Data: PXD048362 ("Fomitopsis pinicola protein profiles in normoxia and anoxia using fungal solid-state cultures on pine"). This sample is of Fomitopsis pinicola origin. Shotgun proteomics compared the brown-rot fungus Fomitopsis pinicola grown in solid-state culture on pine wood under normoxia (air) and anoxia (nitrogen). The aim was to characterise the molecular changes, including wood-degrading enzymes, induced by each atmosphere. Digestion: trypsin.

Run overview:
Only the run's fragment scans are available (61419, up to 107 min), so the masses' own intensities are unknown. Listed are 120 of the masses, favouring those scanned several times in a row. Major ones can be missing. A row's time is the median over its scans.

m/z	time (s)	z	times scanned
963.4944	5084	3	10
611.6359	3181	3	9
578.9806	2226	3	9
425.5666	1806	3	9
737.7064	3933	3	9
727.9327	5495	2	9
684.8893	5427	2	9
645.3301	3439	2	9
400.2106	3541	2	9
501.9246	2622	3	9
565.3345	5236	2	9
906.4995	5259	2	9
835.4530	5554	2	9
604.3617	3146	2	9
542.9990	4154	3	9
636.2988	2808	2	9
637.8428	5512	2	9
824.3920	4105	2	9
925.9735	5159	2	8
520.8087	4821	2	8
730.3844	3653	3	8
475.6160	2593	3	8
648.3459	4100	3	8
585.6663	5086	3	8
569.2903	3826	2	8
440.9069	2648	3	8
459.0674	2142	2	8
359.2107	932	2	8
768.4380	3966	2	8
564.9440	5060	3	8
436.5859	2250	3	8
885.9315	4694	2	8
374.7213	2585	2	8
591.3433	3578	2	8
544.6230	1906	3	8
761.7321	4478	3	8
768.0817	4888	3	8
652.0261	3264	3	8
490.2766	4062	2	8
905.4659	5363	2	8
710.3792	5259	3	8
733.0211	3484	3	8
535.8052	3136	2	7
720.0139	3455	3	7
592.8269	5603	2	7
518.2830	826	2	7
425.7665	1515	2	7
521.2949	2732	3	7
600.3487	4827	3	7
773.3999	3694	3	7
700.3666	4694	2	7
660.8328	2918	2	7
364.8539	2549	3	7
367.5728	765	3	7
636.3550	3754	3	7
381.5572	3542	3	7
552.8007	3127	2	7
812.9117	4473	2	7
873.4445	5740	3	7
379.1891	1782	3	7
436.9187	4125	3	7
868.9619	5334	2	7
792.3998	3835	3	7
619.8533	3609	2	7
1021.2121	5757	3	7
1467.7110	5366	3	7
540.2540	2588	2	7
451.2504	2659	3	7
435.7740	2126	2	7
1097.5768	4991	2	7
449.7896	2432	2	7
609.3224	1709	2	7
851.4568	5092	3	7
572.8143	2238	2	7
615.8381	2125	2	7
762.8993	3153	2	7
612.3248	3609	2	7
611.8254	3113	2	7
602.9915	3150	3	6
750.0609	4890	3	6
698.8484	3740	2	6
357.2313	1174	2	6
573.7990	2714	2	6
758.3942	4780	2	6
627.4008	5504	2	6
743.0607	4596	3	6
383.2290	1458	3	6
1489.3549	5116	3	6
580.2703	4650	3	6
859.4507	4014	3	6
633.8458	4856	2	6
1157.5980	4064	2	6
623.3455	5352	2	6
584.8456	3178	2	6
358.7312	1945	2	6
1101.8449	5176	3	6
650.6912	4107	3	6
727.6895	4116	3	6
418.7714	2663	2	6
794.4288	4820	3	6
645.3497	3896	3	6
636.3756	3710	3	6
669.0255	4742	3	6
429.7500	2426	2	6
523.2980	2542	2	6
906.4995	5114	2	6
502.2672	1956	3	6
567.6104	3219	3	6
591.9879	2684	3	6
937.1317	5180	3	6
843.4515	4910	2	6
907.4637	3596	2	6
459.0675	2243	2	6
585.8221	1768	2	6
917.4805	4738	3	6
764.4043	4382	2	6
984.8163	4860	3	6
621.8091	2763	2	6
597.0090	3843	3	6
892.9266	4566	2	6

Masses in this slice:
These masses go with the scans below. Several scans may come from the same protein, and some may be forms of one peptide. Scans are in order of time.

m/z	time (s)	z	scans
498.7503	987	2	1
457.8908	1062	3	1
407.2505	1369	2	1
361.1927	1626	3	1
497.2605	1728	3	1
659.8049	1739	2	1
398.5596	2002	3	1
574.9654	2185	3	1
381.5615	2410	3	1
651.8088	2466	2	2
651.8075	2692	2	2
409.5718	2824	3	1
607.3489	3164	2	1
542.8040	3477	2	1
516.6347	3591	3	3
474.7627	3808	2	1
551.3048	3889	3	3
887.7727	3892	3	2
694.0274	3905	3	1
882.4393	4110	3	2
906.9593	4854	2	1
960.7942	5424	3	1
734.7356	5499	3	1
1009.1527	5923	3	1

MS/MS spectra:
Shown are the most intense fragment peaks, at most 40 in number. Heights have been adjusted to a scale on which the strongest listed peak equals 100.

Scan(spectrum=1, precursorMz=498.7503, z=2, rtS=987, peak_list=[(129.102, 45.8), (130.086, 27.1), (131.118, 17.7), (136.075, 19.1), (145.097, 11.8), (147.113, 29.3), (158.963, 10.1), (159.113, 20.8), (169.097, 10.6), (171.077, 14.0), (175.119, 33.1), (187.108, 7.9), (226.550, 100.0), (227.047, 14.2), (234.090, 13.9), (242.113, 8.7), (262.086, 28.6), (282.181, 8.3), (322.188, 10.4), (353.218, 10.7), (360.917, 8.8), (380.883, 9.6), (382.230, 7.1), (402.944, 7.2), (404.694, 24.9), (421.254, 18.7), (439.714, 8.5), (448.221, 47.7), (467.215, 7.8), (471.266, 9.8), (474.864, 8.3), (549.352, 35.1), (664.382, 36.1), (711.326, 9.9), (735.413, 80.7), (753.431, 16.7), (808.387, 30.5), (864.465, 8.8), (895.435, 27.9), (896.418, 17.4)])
Annotation: {"175.12": "y1", "322.19": "y2", "421.25": "y3", "549.35": "y4", "664.38": "y5", "735.41": "y6", "895.44": "y7", "448.22": "y7^2+", "262.09": "b2", "439.71": "y7-NH3^2+", "234.09": "a2"}
Suggested sequence: TC[+57.0215]ADKVFR
Confidence in the match: 0.99

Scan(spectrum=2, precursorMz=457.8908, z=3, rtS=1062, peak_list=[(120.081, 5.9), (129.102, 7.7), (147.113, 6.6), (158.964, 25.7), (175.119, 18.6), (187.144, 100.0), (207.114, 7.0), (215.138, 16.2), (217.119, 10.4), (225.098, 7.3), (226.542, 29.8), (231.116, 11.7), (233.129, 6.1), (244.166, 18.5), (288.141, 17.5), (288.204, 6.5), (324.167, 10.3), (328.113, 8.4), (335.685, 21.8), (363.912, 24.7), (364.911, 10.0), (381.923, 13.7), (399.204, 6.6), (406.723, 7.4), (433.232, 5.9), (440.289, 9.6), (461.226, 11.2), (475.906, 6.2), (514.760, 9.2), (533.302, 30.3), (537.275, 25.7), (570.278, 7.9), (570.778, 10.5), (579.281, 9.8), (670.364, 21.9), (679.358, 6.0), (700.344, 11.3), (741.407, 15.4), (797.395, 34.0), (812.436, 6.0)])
Annotation: {"175.12": "y1", "537.28": "y4", "700.34": "y5", "797.40": "y6", "399.20": "y6^2+", "225.10": "b2", "324.17": "b3", "461.23": "b4", "231.12": "b4^2+", "288.14": "b5^2+", "433.23": "a4", "120.08": "imm. F"}
Suggested sequence: HSVHNPYSQFR
Confidence in the match: 0.99

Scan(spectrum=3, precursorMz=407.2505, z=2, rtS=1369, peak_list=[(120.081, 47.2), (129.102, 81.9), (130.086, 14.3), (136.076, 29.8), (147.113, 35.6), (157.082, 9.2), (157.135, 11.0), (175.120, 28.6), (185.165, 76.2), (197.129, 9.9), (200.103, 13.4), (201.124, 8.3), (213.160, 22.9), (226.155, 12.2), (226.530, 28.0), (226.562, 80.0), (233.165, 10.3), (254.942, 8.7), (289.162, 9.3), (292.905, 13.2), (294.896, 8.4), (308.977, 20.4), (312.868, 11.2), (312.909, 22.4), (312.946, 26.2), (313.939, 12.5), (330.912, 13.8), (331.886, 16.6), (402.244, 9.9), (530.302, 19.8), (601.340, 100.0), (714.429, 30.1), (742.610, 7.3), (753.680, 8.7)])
Annotation: {"175.12": "y1", "289.16": "y2", "402.24": "y3", "530.30": "y4", "601.34": "y5", "714.43": "y6", "213.16": "b2", "185.17": "a2"}
Suggested sequence: VLAQLNR
Confidence in the match: 0.98

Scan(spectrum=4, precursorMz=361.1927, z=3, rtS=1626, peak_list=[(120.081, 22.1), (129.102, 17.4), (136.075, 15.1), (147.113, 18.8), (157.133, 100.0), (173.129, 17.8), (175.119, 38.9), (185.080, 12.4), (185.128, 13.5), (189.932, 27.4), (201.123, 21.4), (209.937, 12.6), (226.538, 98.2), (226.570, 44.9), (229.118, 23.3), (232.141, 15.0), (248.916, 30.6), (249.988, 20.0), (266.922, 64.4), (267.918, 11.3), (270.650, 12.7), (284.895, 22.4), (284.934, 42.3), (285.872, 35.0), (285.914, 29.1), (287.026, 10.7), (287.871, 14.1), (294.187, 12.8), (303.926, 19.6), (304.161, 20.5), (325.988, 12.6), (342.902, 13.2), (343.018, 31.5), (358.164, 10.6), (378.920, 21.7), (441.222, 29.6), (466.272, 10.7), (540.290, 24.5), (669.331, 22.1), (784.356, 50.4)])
Annotation: {"175.12": "y1", "304.16": "y2", "441.22": "y3", "540.29": "y4", "270.65": "y4^2+", "669.33": "y5", "784.36": "y6", "185.13": "b2", "157.13": "a2", "358.16": "int. LDE"}
Suggested sequence: AILDEVHER
Confidence in the match: 0.99

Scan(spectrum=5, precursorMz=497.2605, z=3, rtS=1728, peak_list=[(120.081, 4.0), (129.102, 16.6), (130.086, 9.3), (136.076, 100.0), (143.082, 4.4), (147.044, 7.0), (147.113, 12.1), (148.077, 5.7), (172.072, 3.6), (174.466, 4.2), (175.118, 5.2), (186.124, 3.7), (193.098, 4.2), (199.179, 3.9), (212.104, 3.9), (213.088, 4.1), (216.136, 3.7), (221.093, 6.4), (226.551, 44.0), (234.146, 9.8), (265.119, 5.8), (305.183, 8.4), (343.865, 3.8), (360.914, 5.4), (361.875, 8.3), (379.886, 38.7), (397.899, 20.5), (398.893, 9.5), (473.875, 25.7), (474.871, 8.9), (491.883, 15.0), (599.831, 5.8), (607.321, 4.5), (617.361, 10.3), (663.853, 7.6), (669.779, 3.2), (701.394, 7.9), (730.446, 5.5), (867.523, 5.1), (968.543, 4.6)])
Annotation: {"147.11": "y1", "234.15": "y2", "305.18": "y3", "617.36": "y6", "730.45": "y7", "968.54": "y9", "599.83": "y11^2+", "663.85": "y13^2+", "221.09": "b2", "129.10": "y1-H2O", "130.09": "y1-NH3", "216.14": "y2-H2O", "193.10": "a2", "136.08": "imm. Y"}
Suggested sequence: YGATETHLAQIASK
Confidence in the match: 0.99

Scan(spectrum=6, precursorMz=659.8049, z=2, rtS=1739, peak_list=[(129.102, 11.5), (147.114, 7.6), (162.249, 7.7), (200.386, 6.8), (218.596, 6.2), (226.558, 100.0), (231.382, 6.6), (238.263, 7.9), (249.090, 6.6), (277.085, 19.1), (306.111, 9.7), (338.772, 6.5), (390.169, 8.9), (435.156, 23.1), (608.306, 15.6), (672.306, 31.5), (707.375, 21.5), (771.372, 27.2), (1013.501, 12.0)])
Annotation: {"147.11": "y1", "672.31": "y6", "771.37": "y7", "1013.50": "y9", "306.11": "b3", "435.16": "b4", "129.10": "y1-H2O", "608.31": "y6-CH4SO", "707.38": "y7-CH4SO", "390.17": "int. M[+15.9949]EI"}
Suggested sequence: SAM[+15.9949]EIVGYGM[+15.9949]TK
Confidence in the match: 0.90

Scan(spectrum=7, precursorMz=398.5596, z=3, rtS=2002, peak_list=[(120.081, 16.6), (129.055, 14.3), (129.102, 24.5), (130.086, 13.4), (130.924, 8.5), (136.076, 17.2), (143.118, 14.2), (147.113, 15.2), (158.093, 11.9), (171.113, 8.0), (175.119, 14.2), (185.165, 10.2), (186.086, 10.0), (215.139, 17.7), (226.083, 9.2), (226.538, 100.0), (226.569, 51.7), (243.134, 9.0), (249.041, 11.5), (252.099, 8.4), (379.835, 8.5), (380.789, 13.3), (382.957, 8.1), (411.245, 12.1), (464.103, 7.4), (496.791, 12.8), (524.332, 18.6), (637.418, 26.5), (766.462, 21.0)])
Annotation: {"175.12": "y1", "411.25": "y3", "524.33": "y4", "637.42": "y5", "766.46": "y6", "243.13": "b2", "158.09": "y1-NH3", "215.14": "a2"}
Suggested sequence: IENAELLHVR
Confidence in the match: 0.99

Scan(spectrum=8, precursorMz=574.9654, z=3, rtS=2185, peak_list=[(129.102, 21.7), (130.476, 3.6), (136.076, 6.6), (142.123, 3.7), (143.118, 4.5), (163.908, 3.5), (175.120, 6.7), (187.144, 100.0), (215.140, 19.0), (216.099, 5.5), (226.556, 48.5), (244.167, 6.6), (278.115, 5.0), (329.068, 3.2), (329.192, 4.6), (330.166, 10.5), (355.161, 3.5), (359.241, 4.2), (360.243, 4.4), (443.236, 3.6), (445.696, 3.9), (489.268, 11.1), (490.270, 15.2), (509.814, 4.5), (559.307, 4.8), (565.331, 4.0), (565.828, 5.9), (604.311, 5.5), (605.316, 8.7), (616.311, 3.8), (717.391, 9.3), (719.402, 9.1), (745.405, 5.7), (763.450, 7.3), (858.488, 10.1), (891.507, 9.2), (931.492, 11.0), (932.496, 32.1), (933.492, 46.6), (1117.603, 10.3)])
Annotation: {"244.17": "y2", "763.45": "y6", "891.51": "y7", "1117.60": "y9", "559.31": "y9^2+", "215.14": "b2", "129.10": "y1-H2O", "187.14": "a2", "355.16": "int. PEQ", "136.08": "imm. Y"}
Suggested sequence: ITNYNPEQSLYRPK
Confidence in the match: 0.90

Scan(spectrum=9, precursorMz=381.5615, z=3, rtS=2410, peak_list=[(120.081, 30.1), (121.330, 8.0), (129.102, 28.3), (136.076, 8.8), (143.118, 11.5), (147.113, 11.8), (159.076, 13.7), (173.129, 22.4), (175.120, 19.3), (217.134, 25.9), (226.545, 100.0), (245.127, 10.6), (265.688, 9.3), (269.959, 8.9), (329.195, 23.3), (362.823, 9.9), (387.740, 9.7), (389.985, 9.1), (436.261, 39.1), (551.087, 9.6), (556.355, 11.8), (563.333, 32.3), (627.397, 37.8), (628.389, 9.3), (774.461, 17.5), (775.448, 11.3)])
Annotation: {"175.12": "y1", "329.20": "y3", "556.36": "y5", "627.40": "y6", "774.46": "y7", "387.74": "y7^2+", "436.26": "y8^2+", "159.08": "b2", "120.08": "imm. F"}
Suggested sequence: TGLPFAVKPGR
Confidence in the match: 0.99

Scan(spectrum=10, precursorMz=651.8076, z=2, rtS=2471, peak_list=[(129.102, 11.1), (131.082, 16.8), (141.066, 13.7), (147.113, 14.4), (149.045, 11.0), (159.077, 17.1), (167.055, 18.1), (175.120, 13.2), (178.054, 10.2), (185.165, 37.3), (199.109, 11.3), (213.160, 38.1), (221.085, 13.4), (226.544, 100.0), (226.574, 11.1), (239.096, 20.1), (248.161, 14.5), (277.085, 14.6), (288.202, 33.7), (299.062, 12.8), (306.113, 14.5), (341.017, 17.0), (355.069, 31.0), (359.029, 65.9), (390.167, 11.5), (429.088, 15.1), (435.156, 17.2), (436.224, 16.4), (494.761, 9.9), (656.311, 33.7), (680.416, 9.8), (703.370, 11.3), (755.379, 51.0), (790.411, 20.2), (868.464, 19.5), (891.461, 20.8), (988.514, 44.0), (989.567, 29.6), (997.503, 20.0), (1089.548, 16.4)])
Relative to scan 6, this peptide measures about 15.99 Da lighter. Shared peaks include that scan's b3, b4 and y1. Shifted by that mass: that scan's y6 to 656.31, y7 to 755.38, y9 to 997.50.
Annotation: {"147.11": "y1", "248.16": "y2", "436.22": "y4", "656.31": "y6", "755.38": "y7", "868.46": "y8", "997.50": "y9", "159.08": "b2", "306.11": "b3", "435.16": "b4", "129.10": "y1-H2O", "141.07": "b2-H2O", "131.08": "a2", "390.17": "int. M[+15.9949]EI"}
Suggested sequence: SAM[+15.9949]EIVGYGMTK
Confidence in the match: 0.99

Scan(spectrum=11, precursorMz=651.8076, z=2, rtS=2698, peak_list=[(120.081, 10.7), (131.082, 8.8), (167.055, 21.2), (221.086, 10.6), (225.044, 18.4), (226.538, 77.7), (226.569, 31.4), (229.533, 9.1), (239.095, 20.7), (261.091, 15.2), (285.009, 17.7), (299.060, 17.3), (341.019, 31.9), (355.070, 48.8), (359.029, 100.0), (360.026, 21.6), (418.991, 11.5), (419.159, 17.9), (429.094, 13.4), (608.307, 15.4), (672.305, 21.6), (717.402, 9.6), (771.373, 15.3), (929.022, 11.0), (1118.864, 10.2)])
Relative to scan 6, the neutral mass is about 15.99 Da lighter. Shared peaks include that scan's y6 and y7. Moved by the same mass: scan 6's b4 to 419.16.
Annotation: {"672.31": "y6", "771.37": "y7", "419.16": "b4", "608.31": "y6-CH4SO", "131.08": "a2"}
Suggested sequence: SAMEIVGYGM[+15.9949]TK
Confidence in the match: 0.90

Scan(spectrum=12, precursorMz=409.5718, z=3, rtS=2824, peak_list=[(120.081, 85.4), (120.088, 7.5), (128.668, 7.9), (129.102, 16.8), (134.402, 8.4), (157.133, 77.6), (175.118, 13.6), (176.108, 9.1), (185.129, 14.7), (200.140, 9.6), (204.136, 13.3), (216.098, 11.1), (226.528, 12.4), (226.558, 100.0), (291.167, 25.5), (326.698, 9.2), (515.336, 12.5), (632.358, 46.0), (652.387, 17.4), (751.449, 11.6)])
Annotation: {"175.12": "y1", "515.34": "y4", "652.39": "y5", "326.70": "y5^2+", "751.45": "y6", "120.08": "imm. F"}
Suggested sequence: FTNLVHNIIR
Confidence in the match: 0.90

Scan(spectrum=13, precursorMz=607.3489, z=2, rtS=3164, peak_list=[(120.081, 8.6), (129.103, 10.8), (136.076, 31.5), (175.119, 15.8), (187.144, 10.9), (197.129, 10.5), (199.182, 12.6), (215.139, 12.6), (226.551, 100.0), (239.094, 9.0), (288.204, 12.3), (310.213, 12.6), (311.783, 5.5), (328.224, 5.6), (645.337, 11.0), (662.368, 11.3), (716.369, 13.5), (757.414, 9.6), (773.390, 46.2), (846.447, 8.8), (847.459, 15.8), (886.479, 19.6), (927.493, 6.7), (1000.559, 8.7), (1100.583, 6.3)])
Annotation: {"175.12": "y1", "645.34": "y6", "716.37": "y7", "773.39": "y8", "886.48": "y9", "215.14": "b2", "328.22": "b3", "197.13": "b2-H2O", "310.21": "b3-H2O", "187.14": "a2"}
Suggested sequence: ITLLGAGQEVGR
Confidence in the match: 0.99

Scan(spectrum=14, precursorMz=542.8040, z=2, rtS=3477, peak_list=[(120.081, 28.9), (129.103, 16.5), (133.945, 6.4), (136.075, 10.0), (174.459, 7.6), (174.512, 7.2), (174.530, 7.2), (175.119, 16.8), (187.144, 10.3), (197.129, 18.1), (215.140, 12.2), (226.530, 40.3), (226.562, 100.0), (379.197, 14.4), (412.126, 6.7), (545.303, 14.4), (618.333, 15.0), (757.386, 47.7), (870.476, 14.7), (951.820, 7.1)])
Annotation: {"175.12": "y1", "545.30": "y4", "757.39": "y6", "379.20": "y6^2+", "870.48": "y7", "215.14": "b2", "197.13": "b2-H2O", "187.14": "a2"}
Suggested sequence: LTLPDLQER
Confidence in the match: 0.99

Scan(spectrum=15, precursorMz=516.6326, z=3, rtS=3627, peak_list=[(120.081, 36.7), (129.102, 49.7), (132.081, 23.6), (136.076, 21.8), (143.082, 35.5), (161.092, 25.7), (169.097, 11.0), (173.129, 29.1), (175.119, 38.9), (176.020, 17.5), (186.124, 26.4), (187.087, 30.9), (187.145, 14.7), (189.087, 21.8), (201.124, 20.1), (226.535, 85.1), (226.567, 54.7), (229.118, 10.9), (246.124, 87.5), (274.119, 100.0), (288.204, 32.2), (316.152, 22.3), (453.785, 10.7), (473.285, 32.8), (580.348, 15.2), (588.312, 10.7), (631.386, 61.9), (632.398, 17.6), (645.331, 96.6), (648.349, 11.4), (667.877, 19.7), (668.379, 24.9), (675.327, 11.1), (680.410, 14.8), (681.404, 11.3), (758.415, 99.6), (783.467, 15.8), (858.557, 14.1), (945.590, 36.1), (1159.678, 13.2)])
Annotation: {"175.12": "y1", "858.56": "y7", "945.59": "y8", "1159.68": "y10", "580.35": "y10^2+", "680.41": "y12^2+", "189.09": "b2", "161.09": "a2", "316.15": "int. SLD", "120.08": "imm. F"}
Suggested sequence: STSLDVSVKPIVFR
Confidence in the match: 0.90
Probable second peptide in the scan: SWLGDLQGR (2+), giving b2 274.12, y4 473.29, y5 588.31, y6 645.33, y7 758.42

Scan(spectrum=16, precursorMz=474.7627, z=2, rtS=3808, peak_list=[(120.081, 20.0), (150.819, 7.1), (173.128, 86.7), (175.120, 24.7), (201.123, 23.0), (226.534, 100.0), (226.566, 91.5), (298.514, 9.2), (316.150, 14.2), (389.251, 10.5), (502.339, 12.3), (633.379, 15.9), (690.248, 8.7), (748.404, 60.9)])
Annotation: {"175.12": "y1", "389.25": "y3", "502.34": "y4", "633.38": "y5", "748.40": "y6", "201.12": "b2", "316.15": "b3", "173.13": "a2"}
Suggested sequence: SLDMLTLR
Confidence in the match: 0.99

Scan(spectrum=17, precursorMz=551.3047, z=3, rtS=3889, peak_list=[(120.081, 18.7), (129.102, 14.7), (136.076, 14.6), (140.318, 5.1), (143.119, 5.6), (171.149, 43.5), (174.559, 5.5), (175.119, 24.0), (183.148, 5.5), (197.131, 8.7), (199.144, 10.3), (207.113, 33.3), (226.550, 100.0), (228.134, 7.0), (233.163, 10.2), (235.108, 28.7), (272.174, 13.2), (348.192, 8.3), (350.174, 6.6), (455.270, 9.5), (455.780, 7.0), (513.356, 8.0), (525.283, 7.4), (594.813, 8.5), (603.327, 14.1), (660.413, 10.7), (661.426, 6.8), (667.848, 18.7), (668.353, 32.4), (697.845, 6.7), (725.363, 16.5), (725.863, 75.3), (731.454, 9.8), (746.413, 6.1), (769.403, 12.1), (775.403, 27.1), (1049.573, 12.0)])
Annotation: {"175.12": "y1", "272.17": "y2", "513.36": "y4", "660.41": "y5", "731.45": "y6", "1049.57": "y9", "525.28": "y9^2+", "603.33": "y11^2+", "235.11": "b2", "348.19": "b3", "594.81": "y11-NH3^2+", "207.11": "a2", "120.08": "imm. F"}
Suggested sequence: SFIVGVGC[+57.0215]TAFIKPR
Confidence in the match: 0.99

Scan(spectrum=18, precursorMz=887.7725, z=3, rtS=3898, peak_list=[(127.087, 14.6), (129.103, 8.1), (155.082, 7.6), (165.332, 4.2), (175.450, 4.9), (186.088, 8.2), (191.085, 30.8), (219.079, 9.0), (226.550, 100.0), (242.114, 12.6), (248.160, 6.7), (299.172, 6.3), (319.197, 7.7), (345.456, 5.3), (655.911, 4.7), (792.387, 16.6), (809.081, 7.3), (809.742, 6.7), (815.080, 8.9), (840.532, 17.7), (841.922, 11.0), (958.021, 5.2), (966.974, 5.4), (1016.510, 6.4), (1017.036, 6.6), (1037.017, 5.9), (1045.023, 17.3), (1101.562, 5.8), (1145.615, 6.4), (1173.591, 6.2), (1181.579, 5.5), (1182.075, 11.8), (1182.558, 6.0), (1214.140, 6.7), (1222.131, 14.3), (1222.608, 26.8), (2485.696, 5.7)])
Annotation: {"248.16": "y2", "319.20": "y3", "792.39": "y7", "841.92": "y15^2+", "1016.51": "y18^2+", "1045.02": "y19^2+", "1101.56": "y20^2+", "1173.59": "y22^2+", "815.08": "y23^3+", "219.08": "b2", "129.10": "y1-H2O", "155.08": "b2-CH4SO", "191.09": "a2", "242.11": "int. PGS"}
Suggested sequence: M[+15.9949]APGSLGTTFPDRPSPIQPFNDATK
Confidence in the match: 0.90

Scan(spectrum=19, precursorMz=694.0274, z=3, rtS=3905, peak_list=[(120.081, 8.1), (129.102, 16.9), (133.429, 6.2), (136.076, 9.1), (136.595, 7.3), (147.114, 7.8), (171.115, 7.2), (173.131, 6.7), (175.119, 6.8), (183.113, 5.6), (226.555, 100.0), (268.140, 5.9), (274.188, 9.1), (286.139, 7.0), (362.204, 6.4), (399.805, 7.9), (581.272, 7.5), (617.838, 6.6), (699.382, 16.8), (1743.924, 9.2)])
Annotation: {"175.12": "y1", "274.19": "y2", "699.38": "y6", "171.12": "b2", "286.14": "b3"}
Suggested sequence: AVDLNQPDTQVTVNVPDVR
Confidence in the match: 0.90

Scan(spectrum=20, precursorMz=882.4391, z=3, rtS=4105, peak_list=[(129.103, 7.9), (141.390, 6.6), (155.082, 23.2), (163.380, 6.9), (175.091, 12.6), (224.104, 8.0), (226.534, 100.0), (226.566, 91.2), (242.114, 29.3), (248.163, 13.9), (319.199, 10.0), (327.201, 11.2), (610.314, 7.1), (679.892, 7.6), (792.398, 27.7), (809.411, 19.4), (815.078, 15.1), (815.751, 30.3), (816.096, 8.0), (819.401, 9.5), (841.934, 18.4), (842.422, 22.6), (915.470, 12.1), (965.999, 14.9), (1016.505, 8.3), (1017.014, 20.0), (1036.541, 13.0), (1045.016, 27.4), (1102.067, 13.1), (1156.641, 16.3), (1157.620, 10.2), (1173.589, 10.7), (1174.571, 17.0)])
Against scan 18, the neutral mass is about 16.00 Da lighter. Recurring here: scan 18's y2, y3, y7, y15^2+, y18^2+, y19^2+ and y22^2+.
Annotation: {"248.16": "y2", "319.20": "y3", "792.40": "y7", "841.93": "y15^2+", "915.47": "y16^2+", "966.00": "y17^2+", "1016.51": "y18^2+", "1045.02": "y19^2+", "1173.59": "y22^2+", "129.10": "y1-H2O", "175.09": "a2", "224.10": "int. PGS-H2O", "242.11": "int. PGS", "1017.01": "y18^2+ isotope"}
Suggested sequence: MAPGSLGTTFPDRPSPIQPFNDATK
Confidence in the match: 0.90

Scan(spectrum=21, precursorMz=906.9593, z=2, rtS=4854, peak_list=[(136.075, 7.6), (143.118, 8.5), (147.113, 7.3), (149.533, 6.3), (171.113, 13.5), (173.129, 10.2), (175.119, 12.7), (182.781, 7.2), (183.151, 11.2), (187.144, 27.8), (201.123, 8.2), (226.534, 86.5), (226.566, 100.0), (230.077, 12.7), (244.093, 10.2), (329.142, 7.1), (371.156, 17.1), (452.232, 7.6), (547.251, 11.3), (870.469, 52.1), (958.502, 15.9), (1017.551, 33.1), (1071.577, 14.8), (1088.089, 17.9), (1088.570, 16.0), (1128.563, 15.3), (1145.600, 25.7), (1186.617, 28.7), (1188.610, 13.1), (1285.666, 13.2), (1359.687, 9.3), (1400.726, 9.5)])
Annotation: {"175.12": "y1", "958.50": "y8", "1071.58": "y9", "1186.62": "y10", "1285.67": "y11", "171.11": "b2", "143.12": "a2"}
Suggested sequence: GIDQNVDITTSTFVFR
Confidence in the match: 0.90

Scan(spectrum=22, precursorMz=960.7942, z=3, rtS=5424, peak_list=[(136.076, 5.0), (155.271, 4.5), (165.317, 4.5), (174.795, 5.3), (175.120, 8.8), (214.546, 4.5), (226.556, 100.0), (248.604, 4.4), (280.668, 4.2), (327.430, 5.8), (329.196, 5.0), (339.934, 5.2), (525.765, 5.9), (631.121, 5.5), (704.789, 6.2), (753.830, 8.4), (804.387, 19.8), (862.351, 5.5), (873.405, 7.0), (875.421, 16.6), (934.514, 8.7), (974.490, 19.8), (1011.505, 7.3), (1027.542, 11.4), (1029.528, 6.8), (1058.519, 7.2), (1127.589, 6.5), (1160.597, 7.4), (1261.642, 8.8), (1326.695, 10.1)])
Annotation: no assignments
Suggested sequence: no reliable match

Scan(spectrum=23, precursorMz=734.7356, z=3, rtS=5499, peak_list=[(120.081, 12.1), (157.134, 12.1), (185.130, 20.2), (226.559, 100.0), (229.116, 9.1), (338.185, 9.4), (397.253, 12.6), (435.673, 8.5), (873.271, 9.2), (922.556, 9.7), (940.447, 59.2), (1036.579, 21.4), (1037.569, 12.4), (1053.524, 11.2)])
Annotation: {"338.19": "y2", "940.45": "y7", "1053.52": "y8", "397.25": "b7^2+", "1036.58": "b9"}
Suggested sequence: LRAPIELENLLPYNLDYR
Confidence in the match: 0.90

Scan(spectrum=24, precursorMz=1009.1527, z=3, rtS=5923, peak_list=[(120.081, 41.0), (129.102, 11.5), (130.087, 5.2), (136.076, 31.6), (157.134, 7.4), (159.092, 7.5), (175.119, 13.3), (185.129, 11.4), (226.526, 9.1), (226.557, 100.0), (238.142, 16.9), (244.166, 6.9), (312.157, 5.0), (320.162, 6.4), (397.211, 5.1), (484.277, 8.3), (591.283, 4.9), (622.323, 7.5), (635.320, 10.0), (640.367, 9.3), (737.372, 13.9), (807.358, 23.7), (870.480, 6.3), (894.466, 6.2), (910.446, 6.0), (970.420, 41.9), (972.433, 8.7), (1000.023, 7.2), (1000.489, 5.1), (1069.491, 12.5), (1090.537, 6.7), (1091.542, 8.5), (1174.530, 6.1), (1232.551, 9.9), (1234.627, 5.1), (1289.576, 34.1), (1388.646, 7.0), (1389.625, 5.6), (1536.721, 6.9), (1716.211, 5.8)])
Annotation: {"175.12": "y1", "807.36": "y8", "970.42": "y9", "1069.49": "y10", "1232.55": "y11", "1289.58": "y12", "1388.65": "y13", "185.13": "b2", "484.28": "b5", "640.37": "b7", "1090.54": "b11", "157.13": "a2", "320.16": "int. TAF", "120.08": "imm. F", "136.08": "imm. Y", "1091.54": "b11 isotope"}
Suggested sequence: ALLDAGVTYDAVETAFVGYVYGDSTSGQR
Confidence in the match: 0.90

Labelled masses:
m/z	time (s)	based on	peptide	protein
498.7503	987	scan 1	TC[+57.0215]ADKVFR	Thiolase-like protein (S8E890)
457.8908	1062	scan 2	HSVHNPYSQFR	Thiolase-like protein (S8E890)
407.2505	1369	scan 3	VLAQLNR	Vacuolar protein sorting-associated protein 13 (S8FSZ5)
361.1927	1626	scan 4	AILDEVHER	Vacuolar protein sorting-associated protein 13 (S8FSZ5)
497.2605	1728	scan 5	YGATETHLAQIASK	Thiolase-like protein (S8E890)
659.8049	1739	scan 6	SAM[+15.9949]EIVGYGM[+15.9949]TK	Thiolase-like protein (S8E890)
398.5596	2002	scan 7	IENAELLHVR	Vacuolar protein sorting-associated protein 13 (S8FSZ5)
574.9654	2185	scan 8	ITNYNPEQSLYRPK	Vacuolar protein sorting-associated protein 13 (S8FSZ5)
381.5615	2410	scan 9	TGLPFAVKPGR	Vacuolar protein sorting-associated protein 13 (S8FSZ5)
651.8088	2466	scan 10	SAM[+15.9949]EIVGYGMTK	Thiolase-like protein (S8E890)
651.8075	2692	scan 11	SAMEIVGYGM[+15.9949]TK	Thiolase-like protein (S8E890)
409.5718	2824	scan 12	FTNLVHNIIR	Endoribonuclease YSH1 (A0A165SLP7)
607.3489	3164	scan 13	ITLLGAGQEVGR	Endoribonuclease YSH1 (A0A165SLP7)
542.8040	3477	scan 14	LTLPDLQER	Vacuolar protein sorting-associated protein 13 (S8FSZ5)
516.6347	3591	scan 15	STSLDVSVKPIVFR	Vacuolar protein sorting-associated protein 13 (S8FSZ5)
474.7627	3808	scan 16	SLDMLTLR	Vacuolar protein sorting-associated protein 13 (S8FSZ5)
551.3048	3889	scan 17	SFIVGVGC[+57.0215]TAFIKPR	Thiolase-like protein (S8E890)
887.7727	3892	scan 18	M[+15.9949]APGSLGTTFPDRPSPIQPFNDATK	Thiolase-like protein (S8E890)
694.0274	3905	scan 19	AVDLNQPDTQVTVNVPDVR	Vacuolar protein sorting-associated protein 13 (S8FSZ5)
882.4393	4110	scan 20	MAPGSLGTTFPDRPSPIQPFNDATK	Thiolase-like protein (S8E890)
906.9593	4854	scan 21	GIDQNVDITTSTFVFR	Vacuolar protein sorting-associated protein 13 (S8FSZ5)
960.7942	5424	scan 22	not assigned	-
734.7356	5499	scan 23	LRAPIELENLLPYNLDYR	Vacuolar protein sorting-associated protein 13 (S8FSZ5)
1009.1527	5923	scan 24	ALLDAGVTYDAVETAFVGYVYGDSTSGQR	Thiolase-like protein (S8E890)

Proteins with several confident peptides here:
- Scans 1, 2, 5, 6, 10, 11, 17, 18, 20 and 24: 7 peptides of Thiolase-like protein (FOMPIDRAFT_1124121, S8E890, Fomitopsis schrenkii). These scans cover residues 8-22, 38-66, 115-139, 170-183, 187-197 and 267-286 of its 462 residues.
- Scans 3, 4, 7, 8, 9, 14, 15, 16, 19, 21 and 23: 11 peptides of Vacuolar protein sorting-associated protein 13 (FOMPIDRAFT_1113832, S8FSZ5, Fomitopsis schrenkii). These scans cover residues 119-128, 341-349, 502-508, 1019-1034, 1249-1256, 1317-1335, 1645-1658, 2094-2111, 2215-2225, 2530-2543 and 2797-2805 of its 3135 residues.
- Scans 12 and 13: 2 peptides of Endoribonuclease YSH1 (DAEQUDRAFT_723368, A0A165SLP7, Daedalea quercina). These scans cover residues 9-20 and 220-229 of its 818 residues.